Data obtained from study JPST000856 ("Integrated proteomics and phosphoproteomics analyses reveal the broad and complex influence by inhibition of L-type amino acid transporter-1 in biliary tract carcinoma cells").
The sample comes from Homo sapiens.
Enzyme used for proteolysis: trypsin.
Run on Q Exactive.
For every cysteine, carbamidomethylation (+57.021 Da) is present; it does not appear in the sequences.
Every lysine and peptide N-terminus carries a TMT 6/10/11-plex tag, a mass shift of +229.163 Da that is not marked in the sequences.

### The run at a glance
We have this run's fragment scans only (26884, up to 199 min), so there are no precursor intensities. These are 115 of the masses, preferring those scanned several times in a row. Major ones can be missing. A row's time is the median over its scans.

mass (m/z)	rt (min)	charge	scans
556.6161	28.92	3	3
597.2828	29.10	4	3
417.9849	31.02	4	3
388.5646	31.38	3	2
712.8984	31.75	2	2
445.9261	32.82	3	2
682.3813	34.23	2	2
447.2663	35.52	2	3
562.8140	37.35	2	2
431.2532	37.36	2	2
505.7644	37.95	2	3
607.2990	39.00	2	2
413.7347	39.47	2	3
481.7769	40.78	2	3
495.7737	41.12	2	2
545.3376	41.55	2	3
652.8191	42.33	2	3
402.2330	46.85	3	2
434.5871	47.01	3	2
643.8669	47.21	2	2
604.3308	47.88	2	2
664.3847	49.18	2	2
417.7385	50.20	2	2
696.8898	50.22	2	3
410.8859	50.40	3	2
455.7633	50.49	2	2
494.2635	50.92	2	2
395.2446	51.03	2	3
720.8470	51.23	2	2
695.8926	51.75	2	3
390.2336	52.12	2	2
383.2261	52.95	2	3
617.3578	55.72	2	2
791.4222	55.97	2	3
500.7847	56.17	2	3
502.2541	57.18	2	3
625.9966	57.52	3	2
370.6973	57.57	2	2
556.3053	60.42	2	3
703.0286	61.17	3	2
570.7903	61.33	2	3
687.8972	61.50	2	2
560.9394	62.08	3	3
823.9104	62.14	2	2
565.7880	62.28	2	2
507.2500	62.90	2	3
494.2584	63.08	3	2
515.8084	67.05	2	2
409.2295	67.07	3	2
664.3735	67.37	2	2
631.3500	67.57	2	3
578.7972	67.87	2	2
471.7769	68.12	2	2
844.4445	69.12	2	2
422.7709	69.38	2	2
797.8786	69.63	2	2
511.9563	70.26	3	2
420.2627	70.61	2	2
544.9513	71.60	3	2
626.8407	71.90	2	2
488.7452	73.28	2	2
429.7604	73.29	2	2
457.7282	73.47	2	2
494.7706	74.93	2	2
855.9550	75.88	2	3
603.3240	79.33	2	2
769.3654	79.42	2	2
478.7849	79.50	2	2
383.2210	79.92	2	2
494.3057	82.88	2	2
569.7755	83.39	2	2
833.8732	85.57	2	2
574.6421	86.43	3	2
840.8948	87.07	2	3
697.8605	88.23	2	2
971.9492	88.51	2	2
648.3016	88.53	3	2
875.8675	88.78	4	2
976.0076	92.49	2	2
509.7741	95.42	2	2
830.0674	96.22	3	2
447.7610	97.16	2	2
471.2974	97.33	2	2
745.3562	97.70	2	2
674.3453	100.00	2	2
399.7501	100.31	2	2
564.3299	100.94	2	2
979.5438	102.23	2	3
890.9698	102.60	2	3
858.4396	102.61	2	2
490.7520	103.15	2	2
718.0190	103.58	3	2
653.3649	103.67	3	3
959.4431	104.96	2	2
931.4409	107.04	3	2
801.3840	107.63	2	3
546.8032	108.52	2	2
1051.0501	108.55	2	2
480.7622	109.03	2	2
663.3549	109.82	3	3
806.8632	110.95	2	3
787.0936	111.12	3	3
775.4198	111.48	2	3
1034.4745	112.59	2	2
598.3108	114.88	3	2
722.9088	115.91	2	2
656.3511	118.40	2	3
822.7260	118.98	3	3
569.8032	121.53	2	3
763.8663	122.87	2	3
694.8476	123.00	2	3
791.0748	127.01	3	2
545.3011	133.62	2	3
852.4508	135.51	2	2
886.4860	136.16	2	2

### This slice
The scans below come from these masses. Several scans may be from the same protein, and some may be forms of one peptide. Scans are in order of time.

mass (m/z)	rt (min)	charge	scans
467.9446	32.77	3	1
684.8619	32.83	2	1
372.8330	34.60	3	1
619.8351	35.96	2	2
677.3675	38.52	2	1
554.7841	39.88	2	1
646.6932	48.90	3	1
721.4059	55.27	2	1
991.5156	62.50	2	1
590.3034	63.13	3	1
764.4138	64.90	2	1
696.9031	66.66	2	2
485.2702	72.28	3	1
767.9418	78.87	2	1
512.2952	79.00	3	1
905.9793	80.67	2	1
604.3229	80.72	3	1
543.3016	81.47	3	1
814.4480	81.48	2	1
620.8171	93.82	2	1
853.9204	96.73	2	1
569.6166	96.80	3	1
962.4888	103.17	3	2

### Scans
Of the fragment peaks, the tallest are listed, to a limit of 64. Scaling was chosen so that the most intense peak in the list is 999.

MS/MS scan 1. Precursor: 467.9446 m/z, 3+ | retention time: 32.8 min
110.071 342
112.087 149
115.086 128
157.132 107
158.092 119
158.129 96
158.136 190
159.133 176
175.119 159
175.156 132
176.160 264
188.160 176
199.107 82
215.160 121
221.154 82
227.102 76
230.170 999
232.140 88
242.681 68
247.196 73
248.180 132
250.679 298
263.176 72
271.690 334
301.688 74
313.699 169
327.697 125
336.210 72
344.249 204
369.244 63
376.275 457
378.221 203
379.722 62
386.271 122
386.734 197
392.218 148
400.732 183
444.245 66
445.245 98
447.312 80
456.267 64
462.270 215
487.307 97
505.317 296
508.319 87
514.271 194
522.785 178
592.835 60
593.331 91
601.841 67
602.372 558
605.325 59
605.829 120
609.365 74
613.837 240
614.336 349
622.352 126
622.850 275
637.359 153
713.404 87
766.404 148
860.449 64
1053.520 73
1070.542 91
Ranking:
  RREEPEK	99%
Source protein: La-related protein 1 (LARP1, Q6PKG0)
Annotation: 376.275 -> y1, 505.317 -> y2, 602.372 -> y3, 301.688 -> y3++, 860.449 -> y5, 386.271 -> b1, 271.690 -> b2++, 336.210 -> b3++, 400.732 -> b4++, 487.307 -> y2-H2O, 713.404 -> y4-H2O, 263.176 -> b2-NH3++, 327.697 -> b3-NH3++, 392.218 -> b4-NH3++, 462.270 -> precursor-NH3+++, 112.087 -> immonium R-NH3, 230.170 -> intact tag

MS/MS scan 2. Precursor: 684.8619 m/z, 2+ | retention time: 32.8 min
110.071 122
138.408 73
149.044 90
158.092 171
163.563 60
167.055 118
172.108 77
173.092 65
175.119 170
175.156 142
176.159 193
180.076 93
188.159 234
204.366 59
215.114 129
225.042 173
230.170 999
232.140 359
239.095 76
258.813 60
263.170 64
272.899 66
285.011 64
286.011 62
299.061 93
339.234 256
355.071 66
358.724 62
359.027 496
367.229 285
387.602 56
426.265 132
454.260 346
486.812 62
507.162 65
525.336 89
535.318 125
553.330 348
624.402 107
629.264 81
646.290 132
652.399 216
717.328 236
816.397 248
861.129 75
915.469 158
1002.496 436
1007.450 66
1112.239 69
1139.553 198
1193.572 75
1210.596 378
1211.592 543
Ranking:
  HSVVAGGGGGEGR	99%
Source protein: La-related protein 1 (LARP1, Q6PKG0)
Annotation: 175.119 -> y1, 232.140 -> y2, 646.290 -> y8, 717.328 -> y9, 816.397 -> y10, 915.469 -> y11, 1002.496 -> y12, 367.229 -> b1, 454.260 -> b2, 553.330 -> b3, 652.399 -> b4, 158.092 -> y1-NH3, 215.114 -> y2-NH3, 629.264 -> y8-NH3, 535.318 -> b3-H2O, 339.234 -> a1, 426.265 -> a2, 525.336 -> a3, 624.402 -> a4, 110.071 -> immonium H, 230.170 -> intact tag

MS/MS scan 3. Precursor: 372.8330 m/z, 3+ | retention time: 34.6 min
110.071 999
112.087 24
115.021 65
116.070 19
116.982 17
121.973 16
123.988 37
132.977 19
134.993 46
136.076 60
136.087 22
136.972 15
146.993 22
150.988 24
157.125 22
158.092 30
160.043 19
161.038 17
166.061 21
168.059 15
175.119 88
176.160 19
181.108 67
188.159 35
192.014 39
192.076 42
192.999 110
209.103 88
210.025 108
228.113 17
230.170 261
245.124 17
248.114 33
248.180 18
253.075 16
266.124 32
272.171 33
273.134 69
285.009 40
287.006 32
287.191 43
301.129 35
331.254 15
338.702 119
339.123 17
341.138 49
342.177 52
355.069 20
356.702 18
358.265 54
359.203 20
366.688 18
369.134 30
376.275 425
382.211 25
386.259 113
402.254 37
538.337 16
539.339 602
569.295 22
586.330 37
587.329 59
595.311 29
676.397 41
Ranking: unidentified

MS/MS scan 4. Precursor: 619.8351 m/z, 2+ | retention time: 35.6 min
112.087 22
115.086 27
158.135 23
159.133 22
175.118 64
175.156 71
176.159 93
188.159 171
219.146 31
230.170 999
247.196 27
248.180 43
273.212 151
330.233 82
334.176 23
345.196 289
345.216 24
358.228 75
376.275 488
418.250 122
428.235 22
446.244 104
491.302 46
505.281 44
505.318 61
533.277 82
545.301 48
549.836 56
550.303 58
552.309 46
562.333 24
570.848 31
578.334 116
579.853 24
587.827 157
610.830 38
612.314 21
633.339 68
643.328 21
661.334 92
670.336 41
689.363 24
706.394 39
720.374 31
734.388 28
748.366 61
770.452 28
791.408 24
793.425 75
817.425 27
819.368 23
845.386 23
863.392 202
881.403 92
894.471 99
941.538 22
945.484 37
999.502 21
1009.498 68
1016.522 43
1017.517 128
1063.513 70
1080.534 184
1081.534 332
Ranking:
  DTSQSDK	99%
Source protein: Calpastatin (CAST, P20810)
Annotation: 376.275 -> y1, 491.302 -> y2, 578.334 -> y3, 706.394 -> y4, 793.425 -> y5, 894.471 -> y6, 345.196 -> b1, 446.244 -> b2, 533.277 -> b3, 661.334 -> b4, 748.366 -> b5, 863.392 -> b6, 689.363 -> y4-NH3, 428.235 -> b2-H2O, 643.328 -> b4-H2O, 845.386 -> b6-H2O, 418.250 -> a2, 505.281 -> a3, 633.339 -> a4, 720.374 -> a5, 610.830 -> precursor-H2O++, 230.170 -> intact tag

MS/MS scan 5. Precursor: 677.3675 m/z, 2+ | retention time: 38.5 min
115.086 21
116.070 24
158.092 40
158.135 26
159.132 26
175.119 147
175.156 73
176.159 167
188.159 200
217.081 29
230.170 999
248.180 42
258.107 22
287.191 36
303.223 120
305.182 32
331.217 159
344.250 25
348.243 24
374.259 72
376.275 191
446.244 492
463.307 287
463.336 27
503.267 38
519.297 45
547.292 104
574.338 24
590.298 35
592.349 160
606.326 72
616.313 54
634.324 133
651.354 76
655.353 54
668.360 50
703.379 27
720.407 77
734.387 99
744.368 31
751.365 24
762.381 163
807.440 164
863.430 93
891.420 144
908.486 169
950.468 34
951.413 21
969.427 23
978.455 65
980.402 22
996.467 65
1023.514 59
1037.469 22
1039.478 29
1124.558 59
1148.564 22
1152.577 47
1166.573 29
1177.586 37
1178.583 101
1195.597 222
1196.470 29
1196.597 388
Ranking:
  TDTSQESK	99%
Source protein: Exportin-5 (XPO5, Q9HAV4)
Annotation: 376.275 -> y1, 463.307 -> y2, 592.349 -> y3, 720.407 -> y4, 807.440 -> y5, 908.486 -> y6, 1023.514 -> y7, 331.217 -> b1, 446.244 -> b2, 547.292 -> b3, 634.324 -> b4, 762.381 -> b5, 891.420 -> b6, 978.455 -> b7, 574.338 -> y3-H2O, 703.379 -> y4-NH3, 616.313 -> b4-H2O, 744.368 -> b5-H2O, 303.223 -> a1, 519.297 -> a3, 606.326 -> a4, 734.387 -> a5, 863.430 -> a6, 950.468 -> a7, 668.360 -> precursor-H2O++, 217.081 -> int(DT), 258.107 -> int(QE), 230.170 -> intact tag

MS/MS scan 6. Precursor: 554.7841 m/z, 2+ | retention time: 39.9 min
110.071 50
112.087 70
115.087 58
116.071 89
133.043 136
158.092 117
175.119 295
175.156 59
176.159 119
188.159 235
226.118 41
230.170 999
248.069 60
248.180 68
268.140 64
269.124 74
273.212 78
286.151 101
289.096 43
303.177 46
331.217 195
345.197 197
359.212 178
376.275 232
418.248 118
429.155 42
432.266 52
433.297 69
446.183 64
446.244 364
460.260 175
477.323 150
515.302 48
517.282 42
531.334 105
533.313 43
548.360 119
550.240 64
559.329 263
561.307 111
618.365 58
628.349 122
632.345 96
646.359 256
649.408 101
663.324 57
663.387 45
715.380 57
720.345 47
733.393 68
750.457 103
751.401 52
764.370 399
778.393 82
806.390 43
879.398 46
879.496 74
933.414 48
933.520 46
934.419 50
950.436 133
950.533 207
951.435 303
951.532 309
Ranking:
  DTLSCQR	99%
Source protein: Exportin-5 (XPO5, Q9HAV4)
Annotation: 175.119 -> y1, 303.177 -> y2, 550.240 -> y4, 663.324 -> y5, 764.370 -> y6, 345.197 -> b1, 446.244 -> b2, 559.329 -> b3, 646.359 -> b4, 806.390 -> b5, 158.092 -> y1-NH3, 286.151 -> y2-NH3, 446.183 -> y3-NH3, 628.349 -> b4-H2O, 418.248 -> a2, 531.334 -> a3, 618.365 -> a4, 778.393 -> a5, 112.087 -> immonium R-NH3, 133.043 -> immonium C(cam), 230.170 -> intact tag

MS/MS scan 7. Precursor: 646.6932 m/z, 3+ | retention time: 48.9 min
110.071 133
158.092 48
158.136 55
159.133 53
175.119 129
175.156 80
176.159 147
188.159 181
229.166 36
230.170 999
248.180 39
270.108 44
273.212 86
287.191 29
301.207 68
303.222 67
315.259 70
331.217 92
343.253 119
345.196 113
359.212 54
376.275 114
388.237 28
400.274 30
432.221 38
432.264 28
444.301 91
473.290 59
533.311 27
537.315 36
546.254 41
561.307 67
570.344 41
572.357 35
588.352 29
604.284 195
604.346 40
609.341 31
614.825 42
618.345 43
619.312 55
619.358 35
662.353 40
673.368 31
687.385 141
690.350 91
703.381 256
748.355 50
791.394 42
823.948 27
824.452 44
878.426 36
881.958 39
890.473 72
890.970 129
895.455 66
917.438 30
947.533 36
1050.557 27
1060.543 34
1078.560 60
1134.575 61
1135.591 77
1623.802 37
Ranking:
  TTEETSKPKDD	90%
Source protein: Calpastatin (CAST, P20810)
Annotation: 703.381 -> y4, 331.217 -> b1, 432.264 -> b2, 561.307 -> b3, 690.350 -> b4, 791.394 -> b5, 878.426 -> b6, 618.345 -> b7++, 609.341 -> b7-H2O++, 303.222 -> a1, 533.311 -> a3, 662.353 -> a4, 230.170 -> intact tag

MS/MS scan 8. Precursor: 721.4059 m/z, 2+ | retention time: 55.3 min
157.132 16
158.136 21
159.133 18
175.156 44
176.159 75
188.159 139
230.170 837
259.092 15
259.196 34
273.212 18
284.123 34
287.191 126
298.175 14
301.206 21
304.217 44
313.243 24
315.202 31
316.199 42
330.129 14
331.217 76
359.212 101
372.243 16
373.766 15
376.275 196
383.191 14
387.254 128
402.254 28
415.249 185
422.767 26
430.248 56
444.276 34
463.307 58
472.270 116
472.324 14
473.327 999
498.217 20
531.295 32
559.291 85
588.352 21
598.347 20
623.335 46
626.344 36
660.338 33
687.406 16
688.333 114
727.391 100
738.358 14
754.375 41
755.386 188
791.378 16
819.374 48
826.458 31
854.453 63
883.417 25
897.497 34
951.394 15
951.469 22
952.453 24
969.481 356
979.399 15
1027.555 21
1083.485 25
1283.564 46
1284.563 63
Ranking:
  GQGPGEVDPK	99%
Source protein: NADH dehydrogenase [ubiquinone] 1 beta subcomplex subunit 7 (NDUFB7, P17568)
Annotation: 376.275 -> y1, 473.327 -> y2, 588.352 -> y3, 1027.555 -> y8, 287.191 -> b1, 415.249 -> b2, 472.270 -> b3, 626.344 -> b5, 755.386 -> b6, 854.453 -> b7, 969.481 -> b8, 738.358 -> b6-NH3, 951.469 -> b8-H2O, 952.453 -> b8-NH3, 259.196 -> a1, 387.254 -> a2, 444.276 -> a3, 598.347 -> a5, 727.391 -> a6, 826.458 -> a7, 284.123 -> int(PGE), 383.191 -> int(PGEV), 498.217 -> int(PGEVD), 230.170 -> intact tag
Likely interfering peptide: EAEEMCSK [z=2] - 430.248 -> b2, 463.307 -> y2, 559.291 -> b3, 623.335 -> y3, 688.333 -> b4, 754.375 -> y4, 819.374 -> b5, 883.417 -> y5, 979.399 -> b6

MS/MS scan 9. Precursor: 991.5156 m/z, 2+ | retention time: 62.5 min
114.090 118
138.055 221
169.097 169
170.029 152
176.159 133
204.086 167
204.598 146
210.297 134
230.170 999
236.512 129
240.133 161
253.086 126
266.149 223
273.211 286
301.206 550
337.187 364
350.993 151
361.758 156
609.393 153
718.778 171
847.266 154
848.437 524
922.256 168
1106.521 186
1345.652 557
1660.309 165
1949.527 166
Ranking:
  APPAAPAAEEPGNPGGPPR	60%
Source protein: Isoform 2 of NHS-like protein 3 (NHSL3, Q9P206-2), if the peptide is right
Annotation: 848.437 -> y9, 1106.521 -> y11, 1345.652 -> y14, 301.206 -> b1, 273.211 -> a1, 240.133 -> int(PAA), 266.149 -> int(PPA), 337.187 -> int(PPAA), 230.170 -> intact tag

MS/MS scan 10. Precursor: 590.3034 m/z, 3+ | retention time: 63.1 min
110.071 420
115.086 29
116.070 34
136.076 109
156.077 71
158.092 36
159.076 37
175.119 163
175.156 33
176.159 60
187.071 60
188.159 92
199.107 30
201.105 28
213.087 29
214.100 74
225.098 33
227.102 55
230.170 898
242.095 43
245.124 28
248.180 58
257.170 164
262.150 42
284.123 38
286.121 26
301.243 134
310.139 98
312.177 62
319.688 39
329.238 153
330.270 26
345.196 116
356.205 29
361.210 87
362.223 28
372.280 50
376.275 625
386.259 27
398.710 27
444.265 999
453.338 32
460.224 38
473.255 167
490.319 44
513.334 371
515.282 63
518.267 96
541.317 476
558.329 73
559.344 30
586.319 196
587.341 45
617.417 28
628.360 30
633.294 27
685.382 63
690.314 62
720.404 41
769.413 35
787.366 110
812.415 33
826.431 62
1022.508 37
Ranking:
  VDPPMGEEGN[+0.9840]HK	99%
Source protein: La-related protein 1 (LARP1, Q6PKG0)
Annotation: 376.275 -> y1, 513.334 -> y2, 257.170 -> y2++, 628.360 -> y3, 685.382 -> y4, 329.238 -> b1, 444.265 -> b2, 541.317 -> b3, 769.413 -> b5, 826.431 -> b6, 398.710 -> y5-H2O++, 301.243 -> a1, 159.076 -> int(GE-CO), 187.071 -> int(GE), 213.087 -> int(DP), 286.121 -> int(PMG), 310.139 -> int(DPP), 110.071 -> immonium H, 230.170 -> intact tag

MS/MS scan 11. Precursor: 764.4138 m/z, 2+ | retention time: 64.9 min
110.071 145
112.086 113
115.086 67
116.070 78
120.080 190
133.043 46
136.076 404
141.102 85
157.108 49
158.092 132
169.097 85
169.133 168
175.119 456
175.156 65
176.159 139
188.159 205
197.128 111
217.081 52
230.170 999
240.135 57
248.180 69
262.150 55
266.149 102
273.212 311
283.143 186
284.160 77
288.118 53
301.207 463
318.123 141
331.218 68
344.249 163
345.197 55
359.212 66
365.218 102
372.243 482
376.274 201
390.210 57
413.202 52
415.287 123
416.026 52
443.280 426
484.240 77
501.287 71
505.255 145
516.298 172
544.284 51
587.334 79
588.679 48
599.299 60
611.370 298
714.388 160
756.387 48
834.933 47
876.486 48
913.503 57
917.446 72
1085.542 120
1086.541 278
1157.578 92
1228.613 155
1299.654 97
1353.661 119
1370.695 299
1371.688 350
Ranking:
  AAAPAPVSEAVCR	60%
Source protein: Calpastatin (CAST, P20810), if the peptide is right
Annotation: 175.119 -> y1, 505.255 -> y4, 917.446 -> y8, 1085.542 -> y10, 301.207 -> b1, 372.243 -> b2, 443.280 -> b3, 611.370 -> b5, 157.108 -> y1-H2O, 158.092 -> y1-NH3, 318.123 -> y2-NH3, 273.212 -> a1, 344.249 -> a2, 415.287 -> a3, 240.135 -> int(AAP), 266.149 -> int(PAP), 284.160 -> int(PVS), 288.118 -> int(SEA), 365.218 -> int(PAPV), 413.202 -> int(PVSE), 484.240 -> int(PVSEA), 112.086 -> immonium R-NH3, 133.043 -> immonium C(cam), 230.170 -> intact tag

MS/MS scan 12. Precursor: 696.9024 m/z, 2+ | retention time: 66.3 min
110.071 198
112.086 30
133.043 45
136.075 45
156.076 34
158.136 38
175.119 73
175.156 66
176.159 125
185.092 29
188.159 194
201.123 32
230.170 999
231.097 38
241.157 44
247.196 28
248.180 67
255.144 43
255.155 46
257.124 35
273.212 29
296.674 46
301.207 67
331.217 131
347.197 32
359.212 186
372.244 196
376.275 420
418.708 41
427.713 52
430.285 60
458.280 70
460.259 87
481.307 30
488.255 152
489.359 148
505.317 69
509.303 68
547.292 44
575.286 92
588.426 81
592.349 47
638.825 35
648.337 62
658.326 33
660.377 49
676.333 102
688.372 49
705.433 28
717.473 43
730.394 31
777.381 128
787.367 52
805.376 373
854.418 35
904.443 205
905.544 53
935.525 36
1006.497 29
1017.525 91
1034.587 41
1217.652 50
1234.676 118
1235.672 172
Ranking:
  EESTEVLK	99%
Source protein: Calpastatin (CAST, P20810)
Annotation: 376.275 -> y1, 489.359 -> y2, 588.426 -> y3, 717.473 -> y4, 905.544 -> y6, 1034.587 -> y7, 359.212 -> b1, 488.255 -> b2, 575.286 -> b3, 676.333 -> b4, 805.376 -> b5, 904.443 -> b6, 1017.525 -> b7, 658.326 -> b4-H2O, 787.367 -> b5-H2O, 331.217 -> a1, 460.259 -> a2, 547.292 -> a3, 648.337 -> a4, 777.381 -> a5, 230.170 -> intact tag

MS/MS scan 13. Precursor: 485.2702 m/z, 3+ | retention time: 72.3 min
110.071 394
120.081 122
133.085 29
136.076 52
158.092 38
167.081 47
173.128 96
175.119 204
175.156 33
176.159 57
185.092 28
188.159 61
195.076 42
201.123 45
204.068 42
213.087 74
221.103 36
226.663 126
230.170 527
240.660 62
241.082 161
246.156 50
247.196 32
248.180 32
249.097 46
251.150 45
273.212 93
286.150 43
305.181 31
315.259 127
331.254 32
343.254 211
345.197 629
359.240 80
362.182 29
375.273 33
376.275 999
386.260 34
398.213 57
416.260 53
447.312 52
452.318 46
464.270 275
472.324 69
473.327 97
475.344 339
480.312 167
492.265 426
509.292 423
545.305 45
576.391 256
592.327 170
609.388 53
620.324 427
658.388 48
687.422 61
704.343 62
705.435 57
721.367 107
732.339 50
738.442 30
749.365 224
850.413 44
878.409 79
Ranking:
  DFQEETVK	99%
Source protein: La-related protein 1 (LARP1, Q6PKG0)
Annotation: 376.275 -> y1, 475.344 -> y2, 576.391 -> y3, 705.435 -> y4, 345.197 -> b1, 492.265 -> b2, 620.324 -> b3, 749.365 -> b4, 878.409 -> b5, 687.422 -> y4-H2O, 732.339 -> b4-NH3, 464.270 -> a2, 592.327 -> a3, 721.367 -> a4, 850.413 -> a5, 173.128 -> int(TV-CO), 201.123 -> int(TV), 120.081 -> immonium F, 230.170 -> intact tag

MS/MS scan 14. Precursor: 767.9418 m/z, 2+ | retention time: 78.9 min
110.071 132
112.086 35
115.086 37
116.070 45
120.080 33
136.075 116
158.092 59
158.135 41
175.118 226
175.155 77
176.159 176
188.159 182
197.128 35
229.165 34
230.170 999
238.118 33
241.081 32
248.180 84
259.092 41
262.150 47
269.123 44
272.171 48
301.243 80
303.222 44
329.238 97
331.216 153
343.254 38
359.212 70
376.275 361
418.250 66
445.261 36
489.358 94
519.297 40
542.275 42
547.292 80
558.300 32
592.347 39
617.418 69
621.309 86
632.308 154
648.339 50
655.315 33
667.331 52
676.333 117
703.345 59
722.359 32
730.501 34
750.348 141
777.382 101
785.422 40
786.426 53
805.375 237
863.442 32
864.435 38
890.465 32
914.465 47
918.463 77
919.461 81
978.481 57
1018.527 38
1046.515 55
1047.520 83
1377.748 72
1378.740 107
Ranking:
  TSEEELQLK	99%
Source protein: Dolichyl pyrophosphate Man9GlcNAc2 alpha-1,3-glucosyltransferase (ALG6, Q9Y672)
Annotation: 376.275 -> y1, 489.358 -> y2, 617.418 -> y3, 730.501 -> y4, 331.216 -> b1, 418.250 -> b2, 547.292 -> b3, 676.333 -> b4, 805.375 -> b5, 918.463 -> b6, 1046.515 -> b7, 303.222 -> a1, 519.297 -> a3, 648.339 -> a4, 777.382 -> a5, 890.465 -> a6, 1018.527 -> a7, 230.170 -> intact tag, 919.461 -> b6 isotope
Likely interfering peptide: EFDELNPSAQR [z=2] - 175.118 -> y1, 558.300 -> y5, 621.309 -> b3, 750.348 -> b4, 785.422 -> y7, 914.465 -> y8

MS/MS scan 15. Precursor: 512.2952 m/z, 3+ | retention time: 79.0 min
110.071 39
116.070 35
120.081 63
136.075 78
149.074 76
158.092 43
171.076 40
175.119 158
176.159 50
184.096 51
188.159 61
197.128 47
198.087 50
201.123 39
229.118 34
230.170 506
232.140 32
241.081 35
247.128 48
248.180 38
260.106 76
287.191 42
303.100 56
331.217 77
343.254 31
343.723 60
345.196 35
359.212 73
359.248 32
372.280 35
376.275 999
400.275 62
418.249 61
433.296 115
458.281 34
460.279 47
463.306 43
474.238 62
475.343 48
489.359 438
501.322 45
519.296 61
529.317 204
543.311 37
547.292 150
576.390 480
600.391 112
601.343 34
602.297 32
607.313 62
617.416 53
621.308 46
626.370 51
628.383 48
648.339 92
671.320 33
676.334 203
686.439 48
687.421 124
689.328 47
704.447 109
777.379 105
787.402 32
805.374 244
Same neutral mass as scan 14, in a different charge state and at about the same time. The peaks in common include scan 14's b1, b2, b3, b4, b5, y1, y2 and y3.
Ranking:
  TSEEELQLK	99%
Source protein: Dolichyl pyrophosphate Man9GlcNAc2 alpha-1,3-glucosyltransferase (ALG6, Q9Y672)
Annotation: 376.275 -> y1, 489.359 -> y2, 617.416 -> y3, 331.217 -> b1, 418.249 -> b2, 547.292 -> b3, 676.334 -> b4, 805.374 -> b5, 359.248 -> y1-NH3, 600.391 -> y3-NH3, 519.296 -> a3, 648.339 -> a4, 777.379 -> a5, 230.170 -> intact tag

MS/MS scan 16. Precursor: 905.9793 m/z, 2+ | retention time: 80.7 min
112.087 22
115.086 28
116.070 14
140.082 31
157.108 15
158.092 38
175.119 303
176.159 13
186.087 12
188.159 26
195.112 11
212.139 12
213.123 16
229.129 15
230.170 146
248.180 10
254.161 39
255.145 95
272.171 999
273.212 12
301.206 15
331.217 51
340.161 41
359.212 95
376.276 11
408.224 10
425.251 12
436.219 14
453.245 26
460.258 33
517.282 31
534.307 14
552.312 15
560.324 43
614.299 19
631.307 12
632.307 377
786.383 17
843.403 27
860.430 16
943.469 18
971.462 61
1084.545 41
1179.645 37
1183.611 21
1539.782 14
Ranking:
  ETGDPGGQLVLAGDPR	99%
Source protein: Helicase MOV-10 (MOV10, Q9HCE1)
Annotation: 175.119 -> y1, 272.171 -> y2, 1179.645 -> y12, 359.212 -> b1, 460.258 -> b2, 517.282 -> b3, 632.307 -> b4, 786.383 -> b6, 843.403 -> b7, 971.462 -> b8, 1084.545 -> b9, 1183.611 -> b10, 1539.782 -> b14, 157.108 -> y1-H2O, 158.092 -> y1-NH3, 254.161 -> y2-H2O, 255.145 -> y2-NH3, 614.299 -> b4-H2O, 331.217 -> a1, 943.469 -> a8, 186.087 -> int(GQ), 340.161 -> int(PGGQ), 453.245 -> int(PGGQL), 552.312 -> int(PGGQLV), 112.087 -> immonium R-NH3, 230.170 -> intact tag

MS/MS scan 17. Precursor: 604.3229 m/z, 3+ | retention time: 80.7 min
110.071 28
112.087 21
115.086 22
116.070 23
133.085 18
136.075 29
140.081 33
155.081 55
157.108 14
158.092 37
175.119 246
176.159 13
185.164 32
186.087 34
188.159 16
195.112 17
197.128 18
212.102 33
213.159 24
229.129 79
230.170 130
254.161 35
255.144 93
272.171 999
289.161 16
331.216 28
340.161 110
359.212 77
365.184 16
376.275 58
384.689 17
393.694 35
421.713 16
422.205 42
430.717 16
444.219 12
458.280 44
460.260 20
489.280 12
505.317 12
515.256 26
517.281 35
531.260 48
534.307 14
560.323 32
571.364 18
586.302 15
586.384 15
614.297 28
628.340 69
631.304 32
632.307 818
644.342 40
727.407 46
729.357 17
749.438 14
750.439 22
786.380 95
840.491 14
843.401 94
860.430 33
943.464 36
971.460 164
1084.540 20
Same neutral mass as scan 16, at another charge and at about the same time. The peaks in common include scan 16's b3, b4, b6, b7, b8, b9, y1 and y2.
Ranking:
  ETGDPGGQLVLAGDPR	99%
Source protein: Helicase MOV-10 (MOV10, Q9HCE1)
Annotation: 175.119 -> y1, 272.171 -> y2, 444.219 -> y4, 515.256 -> y5, 628.340 -> y6, 727.407 -> y7, 840.491 -> y8, 359.212 -> b1, 460.260 -> b2, 517.281 -> b3, 632.307 -> b4, 729.357 -> b5, 786.380 -> b6, 843.401 -> b7, 971.460 -> b8, 1084.540 -> b9, 157.108 -> y1-H2O, 158.092 -> y1-NH3, 254.161 -> y2-H2O, 255.144 -> y2-NH3, 614.297 -> b4-H2O, 331.216 -> a1, 943.464 -> a8, 155.081 -> int(PG), 185.164 -> int(LV-CO), 186.087 -> int(GQ), 212.102 -> int(PGG), 213.159 -> int(LV), 340.161 -> int(PGGQ), 112.087 -> immonium R-NH3, 230.170 -> intact tag

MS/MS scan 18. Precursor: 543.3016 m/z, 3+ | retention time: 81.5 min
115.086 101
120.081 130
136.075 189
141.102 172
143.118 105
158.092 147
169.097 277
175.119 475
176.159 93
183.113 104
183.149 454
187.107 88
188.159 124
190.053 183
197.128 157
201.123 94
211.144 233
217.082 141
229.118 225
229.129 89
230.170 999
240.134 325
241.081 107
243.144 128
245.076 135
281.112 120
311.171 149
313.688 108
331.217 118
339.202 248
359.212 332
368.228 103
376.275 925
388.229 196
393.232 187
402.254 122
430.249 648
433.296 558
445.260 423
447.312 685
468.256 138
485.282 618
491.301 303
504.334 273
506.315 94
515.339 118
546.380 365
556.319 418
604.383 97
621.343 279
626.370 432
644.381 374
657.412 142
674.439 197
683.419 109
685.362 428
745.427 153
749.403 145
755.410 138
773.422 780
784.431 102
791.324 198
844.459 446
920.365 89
Ranking:
  EAITEAVEAPAAAR	99%
Source protein: Zinc finger CCCH-type with G patch domain-containing protein (ZGPAT, Q8N5A5)
Annotation: 175.119 -> y1, 388.229 -> y4, 485.282 -> y5, 243.144 -> y5++, 556.319 -> y6, 685.362 -> y7, 784.431 -> y8, 359.212 -> b1, 430.249 -> b2, 644.381 -> b4, 773.422 -> b5, 844.459 -> b6, 158.092 -> y1-NH3, 229.129 -> y2-NH3, 468.256 -> y5-NH3, 626.370 -> b4-H2O, 755.410 -> b5-H2O, 331.217 -> a1, 402.254 -> a2, 515.339 -> a3, 745.427 -> a5, 240.134 -> int(APA), 311.171 -> int(APAA), 230.170 -> intact tag

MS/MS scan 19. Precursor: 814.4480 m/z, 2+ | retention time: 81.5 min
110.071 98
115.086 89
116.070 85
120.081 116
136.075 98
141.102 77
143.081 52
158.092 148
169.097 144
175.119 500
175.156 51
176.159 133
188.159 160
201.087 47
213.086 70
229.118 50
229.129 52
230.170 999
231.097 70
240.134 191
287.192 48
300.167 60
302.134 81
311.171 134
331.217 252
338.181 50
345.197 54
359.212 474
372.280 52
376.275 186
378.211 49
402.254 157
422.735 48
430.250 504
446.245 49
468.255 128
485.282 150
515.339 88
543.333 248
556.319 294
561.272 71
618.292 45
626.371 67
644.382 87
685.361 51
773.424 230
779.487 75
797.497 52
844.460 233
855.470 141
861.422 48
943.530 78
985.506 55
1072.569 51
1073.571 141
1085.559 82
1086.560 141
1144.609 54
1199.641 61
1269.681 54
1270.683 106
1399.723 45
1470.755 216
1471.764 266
Same neutral mass as scan 18, at another charge and at about the same time. Recurring here: scan 18's b2, b4, b5, b6, y1, y5, y6 and y7.
Ranking:
  EAITEAVEAPAAAR	99%
Source protein: Zinc finger CCCH-type with G patch domain-containing protein (ZGPAT, Q8N5A5)
Annotation: 175.119 -> y1, 485.282 -> y5, 556.319 -> y6, 685.361 -> y7, 855.470 -> y9, 1085.559 -> y11, 1269.681 -> y13, 359.212 -> b1, 430.250 -> b2, 543.333 -> b3, 644.382 -> b4, 773.424 -> b5, 844.460 -> b6, 943.530 -> b7, 1072.569 -> b8, 158.092 -> y1-NH3, 229.129 -> y2-NH3, 300.167 -> y3-NH3, 468.255 -> y5-NH3, 626.371 -> b4-H2O, 331.217 -> a1, 402.254 -> a2, 515.339 -> a3, 115.086 -> int(AA-CO), 141.102 -> int(AP-CO), 143.081 -> int(AA), 169.097 -> int(AP), 201.087 -> int(EA), 213.086 -> int(TE-H2O), 229.118 -> int(VE), 231.097 -> int(TE), 240.134 -> int(APA), 302.134 -> int(TEA), 311.171 -> int(APAA), 230.170 -> intact tag

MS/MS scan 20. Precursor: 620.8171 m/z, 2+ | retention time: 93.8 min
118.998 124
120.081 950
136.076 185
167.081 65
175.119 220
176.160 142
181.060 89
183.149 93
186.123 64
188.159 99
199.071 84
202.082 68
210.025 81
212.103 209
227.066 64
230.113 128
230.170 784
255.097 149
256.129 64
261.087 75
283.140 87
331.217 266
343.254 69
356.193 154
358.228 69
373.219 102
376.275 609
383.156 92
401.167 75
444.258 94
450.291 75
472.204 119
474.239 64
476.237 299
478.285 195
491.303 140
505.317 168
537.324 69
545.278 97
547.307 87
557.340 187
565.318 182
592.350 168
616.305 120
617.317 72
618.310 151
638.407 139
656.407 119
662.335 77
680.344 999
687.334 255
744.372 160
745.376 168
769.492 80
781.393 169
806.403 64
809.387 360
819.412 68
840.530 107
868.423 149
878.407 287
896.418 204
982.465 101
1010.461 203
Ranking:
  TFSDESNVL	85%
Source protein: Phospholipid-transporting ATPase IG (ATP11C, Q8NB49)
Annotation: 331.217 -> b1, 478.285 -> b2, 565.318 -> b3, 680.344 -> b4, 809.387 -> b5, 896.418 -> b6, 1010.461 -> b7, 547.307 -> b3-H2O, 662.335 -> b4-H2O, 878.407 -> b6-H2O, 450.291 -> a2, 537.324 -> a3, 781.393 -> a5, 868.423 -> a6, 982.465 -> a7, 120.081 -> immonium F, 230.170 -> intact tag

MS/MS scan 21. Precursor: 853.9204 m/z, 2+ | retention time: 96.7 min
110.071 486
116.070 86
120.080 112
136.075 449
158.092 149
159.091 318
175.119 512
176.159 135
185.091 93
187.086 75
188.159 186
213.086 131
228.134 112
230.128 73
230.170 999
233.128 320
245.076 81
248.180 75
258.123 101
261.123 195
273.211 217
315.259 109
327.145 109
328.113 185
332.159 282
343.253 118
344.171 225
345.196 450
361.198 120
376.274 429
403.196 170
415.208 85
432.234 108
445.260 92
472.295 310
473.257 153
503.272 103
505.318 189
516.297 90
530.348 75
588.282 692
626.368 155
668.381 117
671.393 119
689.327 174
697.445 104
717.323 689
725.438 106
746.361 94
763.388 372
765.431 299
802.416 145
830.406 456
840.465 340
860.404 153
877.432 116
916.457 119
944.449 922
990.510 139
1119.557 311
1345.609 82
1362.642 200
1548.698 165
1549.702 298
Ranking:
  DQDELNPYAAWR	99%
Source protein: Mitochondrial import inner membrane translocase subunit TIM44 (TIMM44, O43615)
Annotation: 175.119 -> y1, 361.198 -> y2, 432.234 -> y3, 503.272 -> y4, 763.388 -> y6, 877.432 -> y7, 990.510 -> y8, 1119.557 -> y9, 1362.642 -> y11, 345.196 -> b1, 473.257 -> b2, 588.282 -> b3, 717.323 -> b4, 830.406 -> b5, 944.449 -> b6, 158.092 -> y1-NH3, 344.171 -> y2-NH3, 415.208 -> y3-NH3, 746.361 -> y6-NH3, 860.404 -> y7-NH3, 1345.609 -> y11-NH3, 445.260 -> a2, 689.327 -> a4, 802.416 -> a5, 916.457 -> a6, 228.134 -> int(LN), 230.128 -> int(AW-CO), 233.128 -> int(PY-CO), 245.076 -> int(DE), 258.123 -> int(AW), 261.123 -> int(PY), 332.159 -> int(PYA), 403.196 -> int(PYAA), 136.075 -> immonium Y, 159.091 -> immonium W, 230.170 -> intact tag

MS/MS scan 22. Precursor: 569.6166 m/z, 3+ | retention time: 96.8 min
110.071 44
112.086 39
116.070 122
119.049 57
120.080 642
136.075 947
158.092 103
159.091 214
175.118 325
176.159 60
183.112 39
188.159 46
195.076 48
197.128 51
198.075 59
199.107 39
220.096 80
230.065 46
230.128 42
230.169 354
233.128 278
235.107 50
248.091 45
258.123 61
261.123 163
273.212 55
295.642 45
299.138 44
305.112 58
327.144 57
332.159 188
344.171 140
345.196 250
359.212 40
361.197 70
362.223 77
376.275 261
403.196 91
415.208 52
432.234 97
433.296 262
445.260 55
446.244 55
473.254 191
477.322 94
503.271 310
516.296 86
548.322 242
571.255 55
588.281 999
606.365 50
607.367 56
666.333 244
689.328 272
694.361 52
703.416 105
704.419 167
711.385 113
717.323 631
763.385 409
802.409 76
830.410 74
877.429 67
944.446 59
The same neutral mass as scan 21, in a different charge state and at about the same time. Recurring here: that scan's b5, b6, y1, y2, y3, y4, y6 and y7.
Ranking:
  DQDELNPYAAWR	99%
Source protein: Mitochondrial import inner membrane translocase subunit TIM44 (TIMM44, O43615)
Annotation: 175.118 -> y1, 361.197 -> y2, 432.234 -> y3, 503.271 -> y4, 666.333 -> y5, 763.385 -> y6, 877.429 -> y7, 345.196 -> b1, 473.254 -> b2, 588.281 -> b3, 717.323 -> b4, 830.410 -> b5, 944.446 -> b6, 158.092 -> y1-NH3, 344.171 -> y2-NH3, 415.208 -> y3-NH3, 571.255 -> b3-NH3, 445.260 -> a2, 689.328 -> a4, 802.409 -> a5, 230.128 -> int(AW-CO), 233.128 -> int(PY-CO), 235.107 -> int(YA), 258.123 -> int(AW), 261.123 -> int(PY), 332.159 -> int(PYA), 403.196 -> int(PYAA), 112.086 -> immonium R-NH3, 136.075 -> immonium Y, 159.091 -> immonium W, 230.169 -> intact tag

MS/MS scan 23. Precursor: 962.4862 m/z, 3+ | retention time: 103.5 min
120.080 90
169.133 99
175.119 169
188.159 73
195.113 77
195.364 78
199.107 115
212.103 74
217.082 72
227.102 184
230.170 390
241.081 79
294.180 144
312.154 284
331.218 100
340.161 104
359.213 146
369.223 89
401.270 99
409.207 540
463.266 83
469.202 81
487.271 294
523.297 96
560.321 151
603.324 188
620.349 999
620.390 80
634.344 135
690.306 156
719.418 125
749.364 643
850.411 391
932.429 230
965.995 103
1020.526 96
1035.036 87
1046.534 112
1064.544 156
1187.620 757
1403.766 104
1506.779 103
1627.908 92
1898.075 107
Ranking:
  EQFDTLTPEPPVDPNQEVPPGPPR	99%
Source protein: La-related protein 1 (LARP1, Q6PKG0)
Annotation: 175.119 -> y1, 369.223 -> y3, 523.297 -> y5, 620.349 -> y6, 719.418 -> y7, 1187.620 -> y11, 359.213 -> b1, 487.271 -> b2, 634.344 -> b3, 749.364 -> b4, 850.411 -> b5, 1064.544 -> b7, 603.324 -> y6-NH3, 1046.534 -> b7-H2O, 331.218 -> a1, 195.113 -> int(PP), 199.107 -> int(TP), 212.103 -> int(PN), 217.082 -> int(DT), 227.102 -> int(PE), 294.180 -> int(PPV), 312.154 -> int(PVD), 340.161 -> int(PNQ), 409.207 -> int(PPVD), 469.202 -> int(PNQE), 120.080 -> immonium F, 230.170 -> intact tag

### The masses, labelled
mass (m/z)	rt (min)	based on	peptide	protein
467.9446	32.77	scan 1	RREEPEK	LARP1
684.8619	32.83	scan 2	HSVVAGGGGGEGR	LARP1
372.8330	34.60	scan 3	unassigned	-
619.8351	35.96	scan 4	DTSQSDK	CAST
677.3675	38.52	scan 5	TDTSQESK	XPO5
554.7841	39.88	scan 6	DTLSCQR	XPO5
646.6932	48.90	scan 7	TTEETSKPKDD	CAST
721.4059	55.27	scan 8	GQGPGEVDPK	NDUFB7
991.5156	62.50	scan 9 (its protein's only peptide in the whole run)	APPAAPAAEEPGNPGGPPR (uncertain)	NHSL3, if the peptide is right (rests on one peptide)
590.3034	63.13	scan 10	VDPPMGEEGN[+0.9840]HK	LARP1
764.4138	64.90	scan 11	AAAPAPVSEAVCR (uncertain)	CAST, if the peptide is right
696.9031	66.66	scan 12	EESTEVLK	CAST
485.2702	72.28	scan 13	DFQEETVK	LARP1
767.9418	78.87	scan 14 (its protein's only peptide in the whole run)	TSEEELQLK	ALG6 (rests on one peptide)
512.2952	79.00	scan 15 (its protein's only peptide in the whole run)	TSEEELQLK	ALG6 (rests on one peptide)
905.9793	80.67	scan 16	ETGDPGGQLVLAGDPR	MOV10
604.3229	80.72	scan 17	ETGDPGGQLVLAGDPR	MOV10
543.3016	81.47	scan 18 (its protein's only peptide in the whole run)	EAITEAVEAPAAAR	ZGPAT (rests on one peptide)
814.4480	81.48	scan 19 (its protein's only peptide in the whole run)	EAITEAVEAPAAAR	ZGPAT (rests on one peptide)
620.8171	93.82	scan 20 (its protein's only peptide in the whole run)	TFSDESNVL	ATP11C (rests on one peptide)
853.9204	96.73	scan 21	DQDELNPYAAWR	TIMM44
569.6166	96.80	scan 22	DQDELNPYAAWR	TIMM44
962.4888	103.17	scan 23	EQFDTLTPEPPVDPNQEVPPGPPR	LARP1

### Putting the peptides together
- Scans 1, 2, 10, 13 and 23: 5 peptides of La-related protein 1 (LARP1, Q6PKG0). These scans cover residues 476-482, 718-741, 973-980, 1026-1037 and 1039-1051 of its 1096 residues.
- Scans 4, 7 and 12: 3 peptides of Calpastatin (CAST, P20810). These scans cover residues 254-261, 559-565 and 698-708 of its 708 residues. Scan 11 may belong here too.
- Scans 5 and 6: 2 peptides of Exportin-5 (XPO5, Q9HAV4). These scans cover residues 209-216 and 1040-1046 of its 1204 residues.